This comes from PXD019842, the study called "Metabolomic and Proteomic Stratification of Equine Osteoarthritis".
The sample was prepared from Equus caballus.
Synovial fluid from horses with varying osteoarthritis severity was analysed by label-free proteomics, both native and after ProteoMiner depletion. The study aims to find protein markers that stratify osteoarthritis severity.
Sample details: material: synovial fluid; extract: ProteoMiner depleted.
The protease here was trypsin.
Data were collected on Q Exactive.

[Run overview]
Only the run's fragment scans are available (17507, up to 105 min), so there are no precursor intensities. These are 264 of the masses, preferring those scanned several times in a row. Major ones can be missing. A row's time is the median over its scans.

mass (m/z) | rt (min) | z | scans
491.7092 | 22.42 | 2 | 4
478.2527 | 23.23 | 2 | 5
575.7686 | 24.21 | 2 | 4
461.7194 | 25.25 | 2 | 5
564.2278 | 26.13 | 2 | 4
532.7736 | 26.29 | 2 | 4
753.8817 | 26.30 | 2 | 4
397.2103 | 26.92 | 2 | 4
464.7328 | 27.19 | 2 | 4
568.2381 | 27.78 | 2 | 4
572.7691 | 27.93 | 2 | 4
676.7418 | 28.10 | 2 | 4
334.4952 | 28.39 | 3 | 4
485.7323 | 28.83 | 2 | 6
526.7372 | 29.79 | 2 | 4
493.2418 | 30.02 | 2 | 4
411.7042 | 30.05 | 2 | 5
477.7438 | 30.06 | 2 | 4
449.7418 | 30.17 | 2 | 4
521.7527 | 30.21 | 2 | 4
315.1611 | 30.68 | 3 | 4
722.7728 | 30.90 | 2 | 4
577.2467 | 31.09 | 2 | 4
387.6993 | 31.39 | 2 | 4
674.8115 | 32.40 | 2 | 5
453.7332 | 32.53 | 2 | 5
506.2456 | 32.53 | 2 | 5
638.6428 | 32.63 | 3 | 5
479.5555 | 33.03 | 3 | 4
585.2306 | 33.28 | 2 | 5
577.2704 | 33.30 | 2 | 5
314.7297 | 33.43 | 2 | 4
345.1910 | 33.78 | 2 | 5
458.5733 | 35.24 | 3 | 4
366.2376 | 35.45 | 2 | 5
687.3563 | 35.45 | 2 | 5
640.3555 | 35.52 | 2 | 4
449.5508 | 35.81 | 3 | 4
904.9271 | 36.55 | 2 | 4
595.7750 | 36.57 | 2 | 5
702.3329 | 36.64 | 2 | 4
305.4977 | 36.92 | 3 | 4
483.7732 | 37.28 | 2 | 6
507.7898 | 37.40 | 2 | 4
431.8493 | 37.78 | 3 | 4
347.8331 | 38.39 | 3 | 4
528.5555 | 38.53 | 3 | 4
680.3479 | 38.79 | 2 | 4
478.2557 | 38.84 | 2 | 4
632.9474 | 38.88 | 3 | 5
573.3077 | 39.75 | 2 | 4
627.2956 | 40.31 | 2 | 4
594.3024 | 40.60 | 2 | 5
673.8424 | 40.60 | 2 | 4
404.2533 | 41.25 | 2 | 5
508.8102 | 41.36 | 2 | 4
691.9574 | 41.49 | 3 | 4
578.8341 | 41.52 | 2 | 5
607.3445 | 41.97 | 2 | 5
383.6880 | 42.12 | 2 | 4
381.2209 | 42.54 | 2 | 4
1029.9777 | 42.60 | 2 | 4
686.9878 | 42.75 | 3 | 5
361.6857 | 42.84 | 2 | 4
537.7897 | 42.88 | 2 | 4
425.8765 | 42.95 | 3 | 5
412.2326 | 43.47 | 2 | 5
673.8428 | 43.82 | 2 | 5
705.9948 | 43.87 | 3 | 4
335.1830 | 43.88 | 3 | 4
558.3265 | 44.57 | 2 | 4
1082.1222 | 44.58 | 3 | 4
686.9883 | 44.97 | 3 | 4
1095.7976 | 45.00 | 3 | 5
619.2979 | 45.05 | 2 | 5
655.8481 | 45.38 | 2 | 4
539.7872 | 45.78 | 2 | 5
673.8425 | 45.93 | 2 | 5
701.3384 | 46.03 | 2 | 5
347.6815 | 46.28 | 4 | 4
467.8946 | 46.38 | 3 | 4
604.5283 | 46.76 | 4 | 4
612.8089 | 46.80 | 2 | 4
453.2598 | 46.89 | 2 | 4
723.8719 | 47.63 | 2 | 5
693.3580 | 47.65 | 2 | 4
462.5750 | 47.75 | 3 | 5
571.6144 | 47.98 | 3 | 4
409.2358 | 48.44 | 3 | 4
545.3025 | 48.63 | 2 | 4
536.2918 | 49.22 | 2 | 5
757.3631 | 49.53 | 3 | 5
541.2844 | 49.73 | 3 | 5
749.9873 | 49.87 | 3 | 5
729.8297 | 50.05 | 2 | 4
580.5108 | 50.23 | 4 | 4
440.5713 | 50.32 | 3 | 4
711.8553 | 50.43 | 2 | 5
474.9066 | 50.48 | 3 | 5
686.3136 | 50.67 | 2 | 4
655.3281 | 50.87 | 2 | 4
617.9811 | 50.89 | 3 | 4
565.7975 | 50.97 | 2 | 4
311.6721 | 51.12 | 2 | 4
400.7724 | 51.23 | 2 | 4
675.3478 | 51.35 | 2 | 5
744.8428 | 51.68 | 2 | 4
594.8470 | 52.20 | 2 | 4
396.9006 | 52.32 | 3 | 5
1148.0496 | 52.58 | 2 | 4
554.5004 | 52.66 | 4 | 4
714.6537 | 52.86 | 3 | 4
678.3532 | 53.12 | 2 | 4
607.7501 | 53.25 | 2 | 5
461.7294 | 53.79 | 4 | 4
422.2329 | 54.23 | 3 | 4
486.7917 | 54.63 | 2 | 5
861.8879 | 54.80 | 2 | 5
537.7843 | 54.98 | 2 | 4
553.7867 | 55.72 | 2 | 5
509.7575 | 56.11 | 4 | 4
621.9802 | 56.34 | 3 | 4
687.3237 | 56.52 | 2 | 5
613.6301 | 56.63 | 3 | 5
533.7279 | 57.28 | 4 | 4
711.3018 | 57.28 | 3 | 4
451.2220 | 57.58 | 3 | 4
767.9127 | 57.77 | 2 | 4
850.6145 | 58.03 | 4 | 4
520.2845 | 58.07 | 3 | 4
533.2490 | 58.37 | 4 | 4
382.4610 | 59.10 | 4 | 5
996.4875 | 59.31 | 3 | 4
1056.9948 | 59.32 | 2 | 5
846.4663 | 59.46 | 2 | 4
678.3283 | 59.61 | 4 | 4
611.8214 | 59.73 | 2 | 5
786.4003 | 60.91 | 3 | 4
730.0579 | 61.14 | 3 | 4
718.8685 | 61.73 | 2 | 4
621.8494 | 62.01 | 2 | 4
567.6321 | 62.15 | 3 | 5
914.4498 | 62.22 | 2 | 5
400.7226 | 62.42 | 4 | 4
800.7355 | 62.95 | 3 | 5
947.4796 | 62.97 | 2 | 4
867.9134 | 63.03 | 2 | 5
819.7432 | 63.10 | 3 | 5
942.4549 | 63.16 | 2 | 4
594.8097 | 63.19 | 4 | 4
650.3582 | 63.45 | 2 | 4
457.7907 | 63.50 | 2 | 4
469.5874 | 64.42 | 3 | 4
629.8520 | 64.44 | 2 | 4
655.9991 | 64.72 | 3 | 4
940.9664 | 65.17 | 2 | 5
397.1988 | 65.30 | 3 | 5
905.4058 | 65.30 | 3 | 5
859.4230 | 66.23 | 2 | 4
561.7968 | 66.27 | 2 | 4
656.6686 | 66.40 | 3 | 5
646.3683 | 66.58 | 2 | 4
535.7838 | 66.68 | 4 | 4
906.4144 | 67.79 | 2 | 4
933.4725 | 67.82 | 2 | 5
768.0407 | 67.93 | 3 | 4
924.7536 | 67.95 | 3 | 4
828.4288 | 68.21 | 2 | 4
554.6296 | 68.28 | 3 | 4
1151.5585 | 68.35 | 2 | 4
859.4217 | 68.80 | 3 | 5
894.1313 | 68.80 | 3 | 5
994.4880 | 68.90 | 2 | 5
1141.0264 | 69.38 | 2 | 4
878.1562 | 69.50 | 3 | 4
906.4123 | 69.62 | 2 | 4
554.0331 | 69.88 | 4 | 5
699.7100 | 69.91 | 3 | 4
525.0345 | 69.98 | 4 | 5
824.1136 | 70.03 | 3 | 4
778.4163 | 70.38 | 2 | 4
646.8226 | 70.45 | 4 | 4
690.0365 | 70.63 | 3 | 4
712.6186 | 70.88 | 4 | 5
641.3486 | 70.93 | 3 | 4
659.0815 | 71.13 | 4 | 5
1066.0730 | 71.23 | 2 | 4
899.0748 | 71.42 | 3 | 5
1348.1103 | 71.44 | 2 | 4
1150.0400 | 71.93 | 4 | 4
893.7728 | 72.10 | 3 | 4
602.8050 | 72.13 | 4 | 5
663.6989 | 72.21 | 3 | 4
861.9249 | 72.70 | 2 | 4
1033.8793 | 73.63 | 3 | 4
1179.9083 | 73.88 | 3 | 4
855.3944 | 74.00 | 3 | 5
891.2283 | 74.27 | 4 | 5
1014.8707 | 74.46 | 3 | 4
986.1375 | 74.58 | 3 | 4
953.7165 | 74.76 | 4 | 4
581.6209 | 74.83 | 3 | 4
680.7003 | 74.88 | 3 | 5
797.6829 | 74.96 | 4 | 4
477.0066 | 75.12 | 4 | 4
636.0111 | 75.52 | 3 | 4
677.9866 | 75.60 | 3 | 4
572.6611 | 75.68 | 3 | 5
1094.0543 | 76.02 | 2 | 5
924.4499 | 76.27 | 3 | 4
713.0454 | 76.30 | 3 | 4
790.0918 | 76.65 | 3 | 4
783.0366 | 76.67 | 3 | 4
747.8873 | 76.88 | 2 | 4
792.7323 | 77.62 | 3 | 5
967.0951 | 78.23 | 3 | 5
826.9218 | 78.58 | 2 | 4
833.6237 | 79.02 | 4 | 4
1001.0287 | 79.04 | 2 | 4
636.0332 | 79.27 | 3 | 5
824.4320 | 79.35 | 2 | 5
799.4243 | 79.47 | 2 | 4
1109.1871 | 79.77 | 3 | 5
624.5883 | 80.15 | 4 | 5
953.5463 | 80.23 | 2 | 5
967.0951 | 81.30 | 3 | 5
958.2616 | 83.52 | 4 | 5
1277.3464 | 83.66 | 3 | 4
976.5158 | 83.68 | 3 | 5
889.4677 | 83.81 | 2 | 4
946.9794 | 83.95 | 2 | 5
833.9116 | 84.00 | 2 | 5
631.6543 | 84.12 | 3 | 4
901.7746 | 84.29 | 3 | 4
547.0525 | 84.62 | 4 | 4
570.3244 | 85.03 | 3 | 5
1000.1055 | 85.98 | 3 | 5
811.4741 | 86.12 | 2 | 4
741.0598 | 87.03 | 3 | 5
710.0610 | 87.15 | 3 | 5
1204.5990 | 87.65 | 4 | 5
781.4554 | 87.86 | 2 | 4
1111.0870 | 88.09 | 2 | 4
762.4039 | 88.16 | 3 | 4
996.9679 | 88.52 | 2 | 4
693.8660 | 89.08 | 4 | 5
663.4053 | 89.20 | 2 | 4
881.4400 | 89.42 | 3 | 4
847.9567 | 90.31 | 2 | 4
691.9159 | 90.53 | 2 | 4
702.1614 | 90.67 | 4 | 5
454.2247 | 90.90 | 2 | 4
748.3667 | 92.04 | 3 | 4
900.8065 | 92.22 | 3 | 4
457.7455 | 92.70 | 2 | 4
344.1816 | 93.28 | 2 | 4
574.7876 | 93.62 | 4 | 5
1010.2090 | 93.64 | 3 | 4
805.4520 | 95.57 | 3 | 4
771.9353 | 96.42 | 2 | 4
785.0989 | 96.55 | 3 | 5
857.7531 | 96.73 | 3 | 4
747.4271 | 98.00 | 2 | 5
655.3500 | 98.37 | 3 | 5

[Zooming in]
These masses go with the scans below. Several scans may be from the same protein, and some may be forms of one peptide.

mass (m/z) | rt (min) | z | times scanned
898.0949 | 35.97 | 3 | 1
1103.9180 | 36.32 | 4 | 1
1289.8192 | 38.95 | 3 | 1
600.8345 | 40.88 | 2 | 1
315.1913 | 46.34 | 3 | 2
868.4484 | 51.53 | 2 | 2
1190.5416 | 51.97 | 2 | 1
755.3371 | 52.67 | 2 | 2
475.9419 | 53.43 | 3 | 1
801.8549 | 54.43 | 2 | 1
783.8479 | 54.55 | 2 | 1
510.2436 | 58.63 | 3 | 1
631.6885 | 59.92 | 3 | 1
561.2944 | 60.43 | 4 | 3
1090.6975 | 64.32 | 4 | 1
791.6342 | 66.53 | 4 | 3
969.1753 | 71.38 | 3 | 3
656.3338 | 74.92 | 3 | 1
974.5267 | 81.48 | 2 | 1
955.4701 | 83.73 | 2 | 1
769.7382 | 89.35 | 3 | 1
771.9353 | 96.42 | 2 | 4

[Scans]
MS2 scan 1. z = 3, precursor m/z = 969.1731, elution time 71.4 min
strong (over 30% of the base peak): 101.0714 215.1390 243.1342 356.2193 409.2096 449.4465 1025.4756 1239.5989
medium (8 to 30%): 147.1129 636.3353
Annotated peaks:
- y1 +K, 147.1129
- y3 +FD, 409.2096
- y6 +GGI, 636.3353
- y9 +TC[Carbamidomethyl]Q, 1025.4756
- y11 +TI, 1239.5989
- b2 +LE, 243.1342
- b3 +L, 356.2193
- a2, 215.1390
- imm Q, 101.0714
Candidates, best first:
1. LELTQPASVSVALGQTATITC[Carbamidomethyl]QGGIFDK | probable

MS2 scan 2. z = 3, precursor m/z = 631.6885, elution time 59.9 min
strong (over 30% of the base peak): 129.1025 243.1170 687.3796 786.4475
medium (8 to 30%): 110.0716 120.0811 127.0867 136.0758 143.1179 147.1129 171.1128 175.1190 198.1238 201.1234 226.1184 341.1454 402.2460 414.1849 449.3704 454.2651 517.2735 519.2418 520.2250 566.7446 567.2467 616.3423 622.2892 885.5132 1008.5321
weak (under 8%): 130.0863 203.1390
Annotated peaks:
- y1 +R, 175.1190
- y3 +LN, 402.2460
- y4 +D, 517.2735
- y5 +V, 616.3423
- y6 +A, 687.3796
- y7 +V, 786.4475
- y8 +V, 885.5132
- b4, 454.2651
- b9, 1008.5321
- b2-H2O, 226.1184
- PNE internal, 341.1454
Candidates, best first:
1. DKPIPNETIVVAVDLNR | confident

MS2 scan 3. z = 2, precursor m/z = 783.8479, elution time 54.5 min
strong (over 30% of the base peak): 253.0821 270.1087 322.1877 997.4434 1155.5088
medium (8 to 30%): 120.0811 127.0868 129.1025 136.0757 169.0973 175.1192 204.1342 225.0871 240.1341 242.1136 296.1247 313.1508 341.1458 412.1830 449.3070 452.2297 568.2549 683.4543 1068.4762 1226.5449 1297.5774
Annotated peaks:
- y1 +R, 175.1192
- y2 +F, 322.1877
- y4 +MD, 568.2549
- y8, 997.4434
- y9 +A, 1068.4762
- y10 +S, 1155.5088
- y11 +A, 1226.5449
- y12 +A, 1297.5774
- b2 +[Carbamidomethyl]-DP, 270.1087
- b3 +A, 341.1458
- b4 +A, 412.1830
- a2, 242.1136
- a3, 313.1508
- PA internal, 169.0973
- PAA internal, 240.1341
- imm F, 120.0811
Candidates, best first:
1. [Carbamidomethyl]-DPAASASNLDMDFR | possible
2. D[Carbamidomethyl]PAASASNLDMDFR | unlikely
The fragments leave the site open.

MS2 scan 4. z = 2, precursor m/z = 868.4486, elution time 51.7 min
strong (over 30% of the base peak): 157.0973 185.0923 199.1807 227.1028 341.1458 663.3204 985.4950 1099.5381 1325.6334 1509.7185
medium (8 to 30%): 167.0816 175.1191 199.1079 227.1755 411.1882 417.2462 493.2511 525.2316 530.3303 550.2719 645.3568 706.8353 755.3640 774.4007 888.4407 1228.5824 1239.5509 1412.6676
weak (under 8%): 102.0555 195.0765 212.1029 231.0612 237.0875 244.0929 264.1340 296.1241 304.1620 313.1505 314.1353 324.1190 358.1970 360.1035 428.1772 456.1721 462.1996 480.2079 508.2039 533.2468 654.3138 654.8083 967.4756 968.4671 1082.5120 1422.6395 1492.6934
Annotated peaks:
- y1 +R, 175.1191
- y2 +E, 304.1620
- y3 +L, 417.2462
- y4 +I, 530.3303
- y5 +D, 645.3568
- y6 +E, 774.4007
- y7 +N, 888.4407
- y8 +P, 985.4950
- y8++, 493.2511
- y9 +N, 1099.5381
- y9++, 550.2719
- y10 +E, 1228.5824
- y11 +P, 1325.6334
- y11++, 663.3204
- y12 +S, 1412.6676
- y12++, 706.8353
- y13 +P, 1509.7185
- y13++, 755.3640
- b2 +II, 227.1755
- y8-H2O, 967.4756
- y8-NH3, 968.4671
- y9-NH3, 1082.5120
- y11-H2O++, 654.3138
- y11-NH3++, 654.8083
- y13-NH3, 1492.6934
- a2, 199.1807
- PS-CO internal, 157.0973
- PS-H2O internal, 167.0816
- PS internal, 185.0923
- PE-CO internal, 199.1079
- NP internal, 212.1029
- PE internal, 227.1028
- EN internal, 244.0929
- SPE-H2O internal, 296.1241
- SPE internal, 314.1353
- PEN internal, 341.1458
- PSPE internal, 411.1882
- SPEN internal, 428.1772
- PNED internal, 456.1721
- PSPEN internal, 525.2316
- imm E, 102.0555
Candidates, best first:
1. IIPSPENPNEDILER | confident

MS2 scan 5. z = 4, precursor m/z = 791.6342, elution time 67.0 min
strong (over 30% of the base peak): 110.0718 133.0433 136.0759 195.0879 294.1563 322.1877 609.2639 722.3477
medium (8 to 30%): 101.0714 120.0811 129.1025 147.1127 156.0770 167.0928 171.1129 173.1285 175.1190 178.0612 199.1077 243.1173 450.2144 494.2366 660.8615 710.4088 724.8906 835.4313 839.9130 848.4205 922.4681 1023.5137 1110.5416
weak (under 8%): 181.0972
Annotated peaks: -
Candidates, best first: unidentified

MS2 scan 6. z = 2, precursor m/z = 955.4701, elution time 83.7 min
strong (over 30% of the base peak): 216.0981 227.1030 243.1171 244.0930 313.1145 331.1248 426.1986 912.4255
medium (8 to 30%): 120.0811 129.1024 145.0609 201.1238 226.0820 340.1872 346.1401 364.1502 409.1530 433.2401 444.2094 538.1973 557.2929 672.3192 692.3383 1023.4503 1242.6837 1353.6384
Annotated peaks:
- y4, 433.2401
- y6 +MQ, 692.3383
- y8 +GY, 912.4255
- y12, 1353.6384
- b2 +[Carbamidomethyl]-DA, 244.0930
- b3 +S, 331.1248
- b4 +L, 444.2094
- b5 +L, 557.2929
- b6 +D, 672.3192
- y1-H2O, 129.1024
- y9-NH3, 1023.4503
- b2-H2O, 226.0820
- b3-H2O, 313.1145
- b4-H2O, 426.1986
- a1, 145.0609
- a2, 216.0981
- SL internal, 201.1238
Candidates, best first:
1. [Carbamidomethyl]-DASLLDVVQGYMQQASK | likely

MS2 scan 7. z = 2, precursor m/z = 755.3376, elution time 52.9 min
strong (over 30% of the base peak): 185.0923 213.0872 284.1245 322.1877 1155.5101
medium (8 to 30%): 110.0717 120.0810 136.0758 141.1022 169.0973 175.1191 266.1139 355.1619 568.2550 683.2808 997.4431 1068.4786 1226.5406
Annotated peaks:
- y1 +R, 175.1191
- y2 +F, 322.1877
- y4 +MD, 568.2550
- y5 +D, 683.2808
- y8 +SNL, 997.4431
- y9 +A, 1068.4786
- y10 +S, 1155.5101
- y11 +A, 1226.5406
- b2 +DP, 213.0872
- b3 +A, 284.1245
- b4 +A, 355.1619
- b3-H2O, 266.1139
- a2, 185.0923
- PA-CO internal, 141.1022
- PA internal, 169.0973
- imm F, 120.0810
Candidates, best first:
1. DPAASASNLDMDFR | confident

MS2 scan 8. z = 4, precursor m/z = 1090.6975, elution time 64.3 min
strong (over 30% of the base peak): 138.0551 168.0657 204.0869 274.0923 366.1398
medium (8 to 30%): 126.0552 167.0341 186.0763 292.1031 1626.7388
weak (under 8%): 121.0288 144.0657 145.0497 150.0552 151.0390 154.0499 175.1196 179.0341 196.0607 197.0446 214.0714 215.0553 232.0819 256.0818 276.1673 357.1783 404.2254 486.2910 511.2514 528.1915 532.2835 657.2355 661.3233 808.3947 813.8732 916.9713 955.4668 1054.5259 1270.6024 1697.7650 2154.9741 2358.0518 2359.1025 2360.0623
Annotated peaks:
- y1 +R, 175.1196
- y2 +T, 276.1673
- y4 +GA, 404.2254
- y5 +Q, 532.2835
- y6 +E, 661.3233
- y7 +F, 808.3947
- y8 +F, 955.4668
- y9 +V, 1054.5259
- y11 +SE, 1270.6024
- y15, 1626.7388
- y15++, 813.8732
- y16 +A, 1697.7650
- b3 +ENL, 357.1783
- b5-H2O, 511.2514
- oxonium HexNAc fragment, 138.0551
- oxonium HexNAc fragment, 144.0657
- oxonium HexNAc-2H2O, 168.0657
- oxonium HexNAc-H2O, 186.0763
- oxonium HexNAc, 204.0869
- oxonium NeuAc-H2O, 274.0923
- oxonium NeuAc, 292.1031
- oxonium HexHexNAc, 366.1398
- oxonium Hex2HexNAc, 528.1915
- oxonium HexHexNAcNeuAc, 657.2355
- Y0, 2154.9741
- Y1, 2358.0518
Candidates, best first:
1. EN[Glycan:HexNAc4Hex5NeuAc2]LTAPGSDSEVFFEQGATR | probable

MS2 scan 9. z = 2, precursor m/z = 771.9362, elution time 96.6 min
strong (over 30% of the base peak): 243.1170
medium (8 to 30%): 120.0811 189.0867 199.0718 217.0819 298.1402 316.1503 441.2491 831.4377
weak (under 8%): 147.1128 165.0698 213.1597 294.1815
Annotated peaks:
- y1 +K, 147.1128
- y2 +F, 294.1815
- y3 +F, 441.2491
- y6 +NYI, 831.4377
- b2 +DT, 217.0819
- b3 +V, 316.1503
- b2-H2O, 199.0718
- b3-H2O, 298.1402
- a2, 189.0867
- VL internal, 213.1597
- imm F, 120.0811
Candidates, best first:
1. DTVLALVNYIFFK | confident

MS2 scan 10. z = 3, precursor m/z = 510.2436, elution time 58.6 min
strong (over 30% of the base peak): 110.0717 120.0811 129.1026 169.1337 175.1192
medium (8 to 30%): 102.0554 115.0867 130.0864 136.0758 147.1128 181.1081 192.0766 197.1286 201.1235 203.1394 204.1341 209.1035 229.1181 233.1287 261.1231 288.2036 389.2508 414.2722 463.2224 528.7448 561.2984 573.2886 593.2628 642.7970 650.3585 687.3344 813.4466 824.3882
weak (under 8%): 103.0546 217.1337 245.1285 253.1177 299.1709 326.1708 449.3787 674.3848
Annotated peaks:
- y1 +R, 175.1192
- y4 +HNF, 573.2886
- y5 +N, 687.3344
- y6 +H, 824.3882
- y7++ +T, 463.2224
- y8++ +M, 528.7448
- y9++ +E, 593.2628
- y10++ +V, 642.7970
- b2 +FP, 245.1285
- a2, 217.1337
- PV-CO internal, 169.1337
- PV internal, 197.1286
- VE-CO internal, 201.1235
- VE internal, 229.1181
- PVE internal, 326.1708
- imm E, 102.0554
- imm H, 110.0717
- imm F, 120.0811
Candidates, best first:
1. FPVEMTHNHNFR | confident

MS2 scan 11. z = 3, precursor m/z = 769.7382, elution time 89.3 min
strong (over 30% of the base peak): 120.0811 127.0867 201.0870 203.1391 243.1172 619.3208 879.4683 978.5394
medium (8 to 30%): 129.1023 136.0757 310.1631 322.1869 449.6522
Annotated peaks:
- y2 +FR, 322.1869
- y5 +PAE, 619.3208
- y5++, 310.1631
- y7 +FI, 879.4683
- y8 +V, 978.5394
- b2 +AE, 201.0870
- imm F, 120.0811
Candidates, best first:
1. AELEEIAFDPTLVFIPAEFR | probable

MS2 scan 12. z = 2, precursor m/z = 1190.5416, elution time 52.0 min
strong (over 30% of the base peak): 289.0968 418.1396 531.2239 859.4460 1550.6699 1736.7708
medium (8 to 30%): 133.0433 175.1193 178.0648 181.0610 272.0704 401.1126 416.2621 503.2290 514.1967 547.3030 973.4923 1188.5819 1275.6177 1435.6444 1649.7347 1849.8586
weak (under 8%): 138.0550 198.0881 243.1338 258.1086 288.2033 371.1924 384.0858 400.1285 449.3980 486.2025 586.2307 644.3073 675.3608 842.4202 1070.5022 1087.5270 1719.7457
Annotated peaks:
- y1 +R, 175.1193
- y2 +L, 288.2033
- y3 +Q, 416.2621
- y4 +M, 547.3030
- y5 +Q, 675.3608
- y7 +PS, 859.4460
- y8 +N, 973.4923
- y9 +N, 1087.5270
- y10 +T, 1188.5819
- y11 +S, 1275.6177
- y12 +C[Carbamidomethyl], 1435.6444
- y13 +D, 1550.6699
- y14 +V, 1649.7347
- y15 +S, 1736.7708
- y16 +L, 1849.8586
- b2 +C[Carbamidomethyl]Q, 289.0968
- b3 +E, 418.1396
- b4 +I, 531.2239
- b5 +L, 644.3073
- y7-NH3, 842.4202
- y9-NH3, 1070.5022
- y15-NH3, 1719.7457
- b2-NH3, 272.0704
- b3-H2O, 400.1285
- b3-NH3, 401.1126
- b4-NH3, 514.1967
- a1, 133.0433
- a4, 503.2290
- EI internal, 243.1338
- QE internal, 258.1086
- QEI internal, 371.1924
Candidates, best first:
1. C[Carbamidomethyl]QEILSVDC[Carbamidomethyl]STNNPSQMQLR | confident

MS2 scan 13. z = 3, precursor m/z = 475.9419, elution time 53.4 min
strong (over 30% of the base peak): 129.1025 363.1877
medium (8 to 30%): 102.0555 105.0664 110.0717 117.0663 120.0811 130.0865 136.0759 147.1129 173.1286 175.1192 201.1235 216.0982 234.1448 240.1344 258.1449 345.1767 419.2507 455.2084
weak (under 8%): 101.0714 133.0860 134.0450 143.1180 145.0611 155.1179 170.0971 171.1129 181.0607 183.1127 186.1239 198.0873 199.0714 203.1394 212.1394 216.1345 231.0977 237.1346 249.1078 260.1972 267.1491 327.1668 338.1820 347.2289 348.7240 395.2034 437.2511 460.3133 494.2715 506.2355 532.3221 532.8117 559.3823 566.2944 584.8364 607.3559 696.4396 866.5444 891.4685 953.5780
Annotated peaks:
- y1 +K, 147.1129
- y2 +I, 260.1972
- y3 +S, 347.2289
- y4 +L, 460.3133
- y5 +V, 559.3823
- y6 +H, 696.4396
- y6++, 348.7240
- y8 +GI, 866.5444
- y9 +S, 953.5780
- y11++ +SQ, 584.8364
- b2 +GS, 145.0611
- b3 +I, 258.1449
- b4 +S, 345.1767
- y1-H2O, 129.1025
- y1-NH3, 130.0865
- y10-H2O++, 532.3221
- y10-NH3++, 532.8117
- b3-H2O, 240.1344
- b4-H2O, 327.1668
- a2, 117.0663
- SGIH internal, 395.2034
- HVLS internal, 437.2511
- imm Q, 101.0714
- imm H, 110.0717
Candidates, best first:
1. GSISQSGIHVLSIK | confident

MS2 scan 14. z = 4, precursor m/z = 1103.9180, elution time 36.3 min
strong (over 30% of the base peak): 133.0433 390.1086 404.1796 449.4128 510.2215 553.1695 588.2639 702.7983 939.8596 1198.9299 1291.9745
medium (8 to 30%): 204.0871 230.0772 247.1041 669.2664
Annotated peaks:
- y6++, 404.1796
- y8++ +PD, 510.2215
- y10++ +GV, 588.2639
- y12++ +ND, 702.7983
- y16++, 939.8596
- y21++, 1198.9299
- b2 +DN, 230.0772
- b3 +C[Carbamidomethyl], 390.1086
- b6-H2O, 669.2664
- imm C(cam), 133.0433
Candidates, best first:
1. DNC[Carbamidomethyl]PTVPNSAQQDSDSDGQGDAC[Carbamidomethyl]DEDDDNDGVPDSRDNC[Carbamidomethyl]R | possible

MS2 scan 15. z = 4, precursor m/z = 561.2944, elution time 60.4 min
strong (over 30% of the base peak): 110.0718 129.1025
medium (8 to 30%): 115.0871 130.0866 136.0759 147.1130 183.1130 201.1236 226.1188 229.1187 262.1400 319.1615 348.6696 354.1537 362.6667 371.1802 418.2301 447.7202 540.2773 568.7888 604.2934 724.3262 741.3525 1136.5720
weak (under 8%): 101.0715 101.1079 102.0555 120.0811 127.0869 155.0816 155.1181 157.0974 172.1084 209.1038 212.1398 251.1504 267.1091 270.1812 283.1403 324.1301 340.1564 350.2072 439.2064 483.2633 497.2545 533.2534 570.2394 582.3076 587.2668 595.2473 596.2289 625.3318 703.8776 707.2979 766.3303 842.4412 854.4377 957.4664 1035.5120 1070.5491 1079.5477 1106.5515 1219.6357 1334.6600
Annotated peaks:
- y1 +K, 147.1130
- y2 +D, 262.1400
- y3 +G, 319.1615
- y4 +V, 418.2301
- y5 +D, 533.2534
- y6 +A, 604.2934
- y7 +H, 741.3525
- y7++, 371.1802
- y8 +L, 854.4377
- y10 +PQ, 1079.5477
- y10++, 540.2773
- y11 +G, 1136.5720
- y11++, 568.7888
- y12++ +L, 625.3318
- b5, 587.2668
- b6 +H, 724.3262
- b6++, 362.6667
- b8++ +LG, 447.7202
- b9++ +V, 497.2545
- b11++ +LG, 582.3076
- y1-H2O, 129.1025
- y1-NH3, 130.0866
- b2-NH3, 183.1130
- b5-NH3, 570.2394
- b6-NH3, 707.2979
- b6-NH3++, 354.1537
- b8-NH3++, 439.2064
- a1, 101.1079
- GP-CO internal, 127.0869
- GP internal, 155.0816
- GV internal, 157.0974
- HA internal, 209.1038
- PQ internal, 226.1188
- HL internal, 251.1504
- EH internal, 267.1091
- LGV internal, 270.1812
- GPQ internal, 283.1403
- HAD internal, 324.1301
- imm Q, 101.0715
- imm E, 102.0555
- imm H, 110.0718
Candidates, best first:
1. KAEEEHLGVLGPQLHADVGDK | confident

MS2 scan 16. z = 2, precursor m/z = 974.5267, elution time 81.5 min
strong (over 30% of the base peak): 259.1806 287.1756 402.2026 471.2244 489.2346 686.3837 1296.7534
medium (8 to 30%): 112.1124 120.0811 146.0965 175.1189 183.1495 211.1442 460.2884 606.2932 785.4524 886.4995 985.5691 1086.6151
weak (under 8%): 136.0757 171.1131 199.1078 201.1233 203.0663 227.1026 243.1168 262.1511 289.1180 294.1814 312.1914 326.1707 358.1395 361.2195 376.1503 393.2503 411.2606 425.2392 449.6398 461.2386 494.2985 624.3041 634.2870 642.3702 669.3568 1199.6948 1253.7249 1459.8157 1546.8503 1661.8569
Annotated peaks:
- y1 +R, 175.1189
- y2 +S, 262.1511
- y3 +V, 361.2195
- y4 +V, 460.2884
- y6 +PE, 686.3837
- y7 +V, 785.4524
- y8 +T, 886.4995
- y9 +V, 985.5691
- y10 +T, 1086.6151
- y11 +I, 1199.6948
- y12 +P, 1296.7534
- y13 +Y, 1459.8157
- y14 +S, 1546.8503
- b2 +[Delta:H(2)C(2)]-LF, 287.1756
- b3 +D, 402.2026
- b4 +S, 489.2346
- y6-NH3, 669.3568
- b4-H2O, 471.2244
- b5-H2O, 634.2870
- a1, 112.1124
- a2, 259.1806
- a4, 461.2386
- PI-CO internal, 183.1495
- PE-CO internal, 199.1078
- TV internal, 201.1233
- DS internal, 203.0663
- PI internal, 211.1442
- PE internal, 227.1026
- PIT-H2O internal, 294.1814
- PIT internal, 312.1914
- VPE internal, 326.1707
- PITV internal, 411.2606
- VPEV internal, 425.2392
- imm F, 120.0811
- imm Y, 136.0757
Candidates, best first:
1. [Delta:H(2)C(2)]-LFDSYPITVTVPEVVSR | probable

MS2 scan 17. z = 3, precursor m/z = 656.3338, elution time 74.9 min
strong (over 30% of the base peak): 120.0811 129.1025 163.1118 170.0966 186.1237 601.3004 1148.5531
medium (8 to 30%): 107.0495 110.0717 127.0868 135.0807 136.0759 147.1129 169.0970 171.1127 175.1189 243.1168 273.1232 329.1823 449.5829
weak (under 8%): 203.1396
Annotated peaks: -
Candidates, best first: no confident match

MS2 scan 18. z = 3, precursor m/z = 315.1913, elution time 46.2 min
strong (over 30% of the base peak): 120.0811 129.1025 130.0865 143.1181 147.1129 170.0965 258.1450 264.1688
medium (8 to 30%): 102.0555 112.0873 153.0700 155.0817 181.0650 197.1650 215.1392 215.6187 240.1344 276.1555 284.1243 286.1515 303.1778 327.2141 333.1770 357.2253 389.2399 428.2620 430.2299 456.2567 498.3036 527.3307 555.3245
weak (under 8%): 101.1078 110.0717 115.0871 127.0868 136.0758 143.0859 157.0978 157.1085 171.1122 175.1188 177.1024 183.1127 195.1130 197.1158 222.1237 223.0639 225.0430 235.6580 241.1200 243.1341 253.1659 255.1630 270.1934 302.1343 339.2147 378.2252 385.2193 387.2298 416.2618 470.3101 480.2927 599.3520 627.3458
Annotated peaks:
- y1 +K, 147.1129
- y2 +E, 276.1555
- y3 +I, 389.2399
- y6++ +REV, 387.2298
- b2 +GL, 171.1122
- b3 +R, 327.2141
- b4 +E, 456.2567
- b5 +V, 555.3245
- y1-H2O, 129.1025
- y1-NH3, 130.0865
- y2-H2O, 258.1450
- y6-H2O++, 378.2252
- a2, 143.1181
- a4, 428.2620
- a5, 527.3307
- REV internal, 385.2193
- LREV internal, 498.3036
- imm K, 101.1078
- imm E, 102.0555
- imm R-NH3, 112.0873
Candidates, best first:
1. GLREVIEK | confident

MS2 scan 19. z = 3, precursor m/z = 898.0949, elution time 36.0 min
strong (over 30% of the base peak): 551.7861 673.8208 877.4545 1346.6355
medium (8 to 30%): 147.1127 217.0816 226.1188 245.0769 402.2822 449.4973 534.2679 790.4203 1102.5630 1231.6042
Annotated peaks:
- y1 +K, 147.1127
- b10, 1231.6042
- b11 +D, 1346.6355
- b11++, 673.8208
- DE-CO internal, 217.0816
- DE internal, 245.0769
Candidates, best first:
1. HSYFEKPKVDDEPM[Oxidation]DVDKGPGSAK | possible

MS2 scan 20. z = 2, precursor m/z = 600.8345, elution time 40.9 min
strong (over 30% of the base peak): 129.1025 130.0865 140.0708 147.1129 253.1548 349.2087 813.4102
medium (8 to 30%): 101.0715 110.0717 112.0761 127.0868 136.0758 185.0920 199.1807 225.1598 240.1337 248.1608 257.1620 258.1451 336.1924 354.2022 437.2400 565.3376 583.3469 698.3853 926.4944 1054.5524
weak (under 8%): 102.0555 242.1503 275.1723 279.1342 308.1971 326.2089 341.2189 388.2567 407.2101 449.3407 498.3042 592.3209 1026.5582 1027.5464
Annotated peaks:
- y1 +K, 147.1129
- y2 +Q, 275.1723
- y3 +L, 388.2567
- b4, 498.3042
- b6 +AE, 698.3853
- b7 +D, 813.4102
- b7++, 407.2101
- b8 +L, 926.4944
- b9 +Q, 1054.5524
- y1-H2O, 129.1025
- y1-NH3, 130.0865
- y2-H2O, 257.1620
- y2-NH3, 258.1451
- a2, 199.1807
- a9, 1026.5582
- p-NH3++, 592.3209
- imm Q, 101.0715
- imm E, 102.0555
Candidates, best first:
1. LLRDAEDLQK | confident

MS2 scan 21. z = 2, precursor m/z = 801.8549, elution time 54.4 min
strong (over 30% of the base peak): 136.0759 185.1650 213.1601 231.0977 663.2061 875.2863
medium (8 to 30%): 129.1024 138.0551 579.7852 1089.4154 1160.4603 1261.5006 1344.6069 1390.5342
Annotated peaks:
- y2 +PD, 231.0977
- y7, 875.2863
- y9 +LT, 1089.4154
- y10 +A, 1160.4603
- y11 +T, 1261.5006
- y12 +E, 1390.5342
- b2 +IV, 213.1601
- a2, 185.1650
- imm Y, 136.0759
Candidates, best first:
1. IVETALTPDSC[Carbamidomethyl]YPD with a sodium ion in place of a proton (+21.982 Da); the site is not settled | possible

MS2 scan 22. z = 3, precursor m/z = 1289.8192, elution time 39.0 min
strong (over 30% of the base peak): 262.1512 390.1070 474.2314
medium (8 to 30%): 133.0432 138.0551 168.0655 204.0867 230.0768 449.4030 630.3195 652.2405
Annotated peaks:
- y2 +SR, 262.1512
- y4 +PD, 474.2314
- y6 +GV, 630.3195
- b2 +DN, 230.0768
- b3 +C[Carbamidomethyl], 390.1070
- imm C(cam), 133.0432
Candidates, best first:
1. DNC[Carbamidomethyl]PTVPNSAQQDSDSDGQGDAC[Carbamidomethyl]DEDDDNDGVPDSR | possible

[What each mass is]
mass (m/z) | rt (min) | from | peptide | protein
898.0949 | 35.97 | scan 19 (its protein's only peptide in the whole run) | HSYFEKPKVDDEPM[Oxidation]DVDKGPGSAK (uncertain) | IK cytokine (A0A9L0RT95), if the peptide is right (rests on one peptide)
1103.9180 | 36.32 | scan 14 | DNC[Carbamidomethyl]PTVPNSAQQDSDSDGQGDAC[Carbamidomethyl]DEDDDNDGVPDSRDNC[Carbamidomethyl]R (uncertain) | COMP, if the peptide is right
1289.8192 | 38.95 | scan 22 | DNC[Carbamidomethyl]PTVPNSAQQDSDSDGQGDAC[Carbamidomethyl]DEDDDNDGVPDSR (uncertain) | COMP, if the peptide is right
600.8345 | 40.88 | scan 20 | LLRDAEDLQK | APOE
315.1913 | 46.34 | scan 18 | GLREVIEK | PLTP
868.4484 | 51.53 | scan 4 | IIPSPENPNEDILER | Joining chain of multimeric IgA and IgM (A0A9L0RV55)
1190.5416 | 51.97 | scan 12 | C[Carbamidomethyl]QEILSVDC[Carbamidomethyl]STNNPSQMQLR | CLU
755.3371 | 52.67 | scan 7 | DPAASASNLDMDFR | PLTP
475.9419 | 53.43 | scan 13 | GSISQSGIHVLSIK | Pregnancy zone protein (F6REX3)
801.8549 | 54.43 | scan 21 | IVETALTPDSC[Carbamidomethyl]YPD with a sodium ion in place of a proton (+21.982 Da); the site is not settled (only a guess) | Joining chain of multimeric IgA and IgM (A0A9L0RV55), if the peptide is right
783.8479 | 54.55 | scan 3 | [Carbamidomethyl]-DPAASASNLDMDFR (only a guess) | PLTP, if the peptide is right
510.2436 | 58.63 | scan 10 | FPVEMTHNHNFR | SERPIND1
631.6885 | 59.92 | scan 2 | DKPIPNETIVVAVDLNR | Pregnancy zone protein (F6REX3)
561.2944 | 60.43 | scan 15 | KAEEEHLGVLGPQLHADVGDK | Ceruloplasmin (F6PQ46)
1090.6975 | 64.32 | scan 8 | EN[Glycan:HexNAc4Hex5NeuAc2]LTAPGSDSEVFFEQGATR | Ceruloplasmin (F6PQ46)
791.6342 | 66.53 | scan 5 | unknown | -
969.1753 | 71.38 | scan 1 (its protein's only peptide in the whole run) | LELTQPASVSVALGQTATITC[Carbamidomethyl]QGGIFDK | IGL (rests on one peptide)
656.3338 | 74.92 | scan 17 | unknown | -
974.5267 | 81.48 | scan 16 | [Delta:H(2)C(2)]-LFDSYPITVTVPEVVSR | CLU
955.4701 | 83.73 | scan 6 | [Carbamidomethyl]-DASLLDVVQGYMQQASK (uncertain) | APOC3, if the peptide is right
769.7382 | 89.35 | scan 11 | AELEEIAFDPTLVFIPAEFR | COL6A3
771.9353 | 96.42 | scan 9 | DTVLALVNYIFFK | SERPINA1

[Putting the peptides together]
- Scans 2 and 13: 2 peptides of Pregnancy zone protein (LOC100061763, F6REX3). These scans cover residues 374-390 and 501-514 of its 1477 residues.
- Scans 7 and 18: 2 peptides of Phospholipid transfer protein (PLTP, F7CR03). These scans cover residues 273-286 and 518-525 of its 547 residues. Scan 3 may belong here too.
- Scans 8 and 15: 2 peptides of Ceruloplasmin (CP, F6PQ46). These scans cover residues 395-414 and 799-819 of its 1066 residues.
- Scans 12 and 16: 2 peptides of Clusterin (CLU, Q29482). These scans cover residues 305-324 and 409-425 of its 449 residues.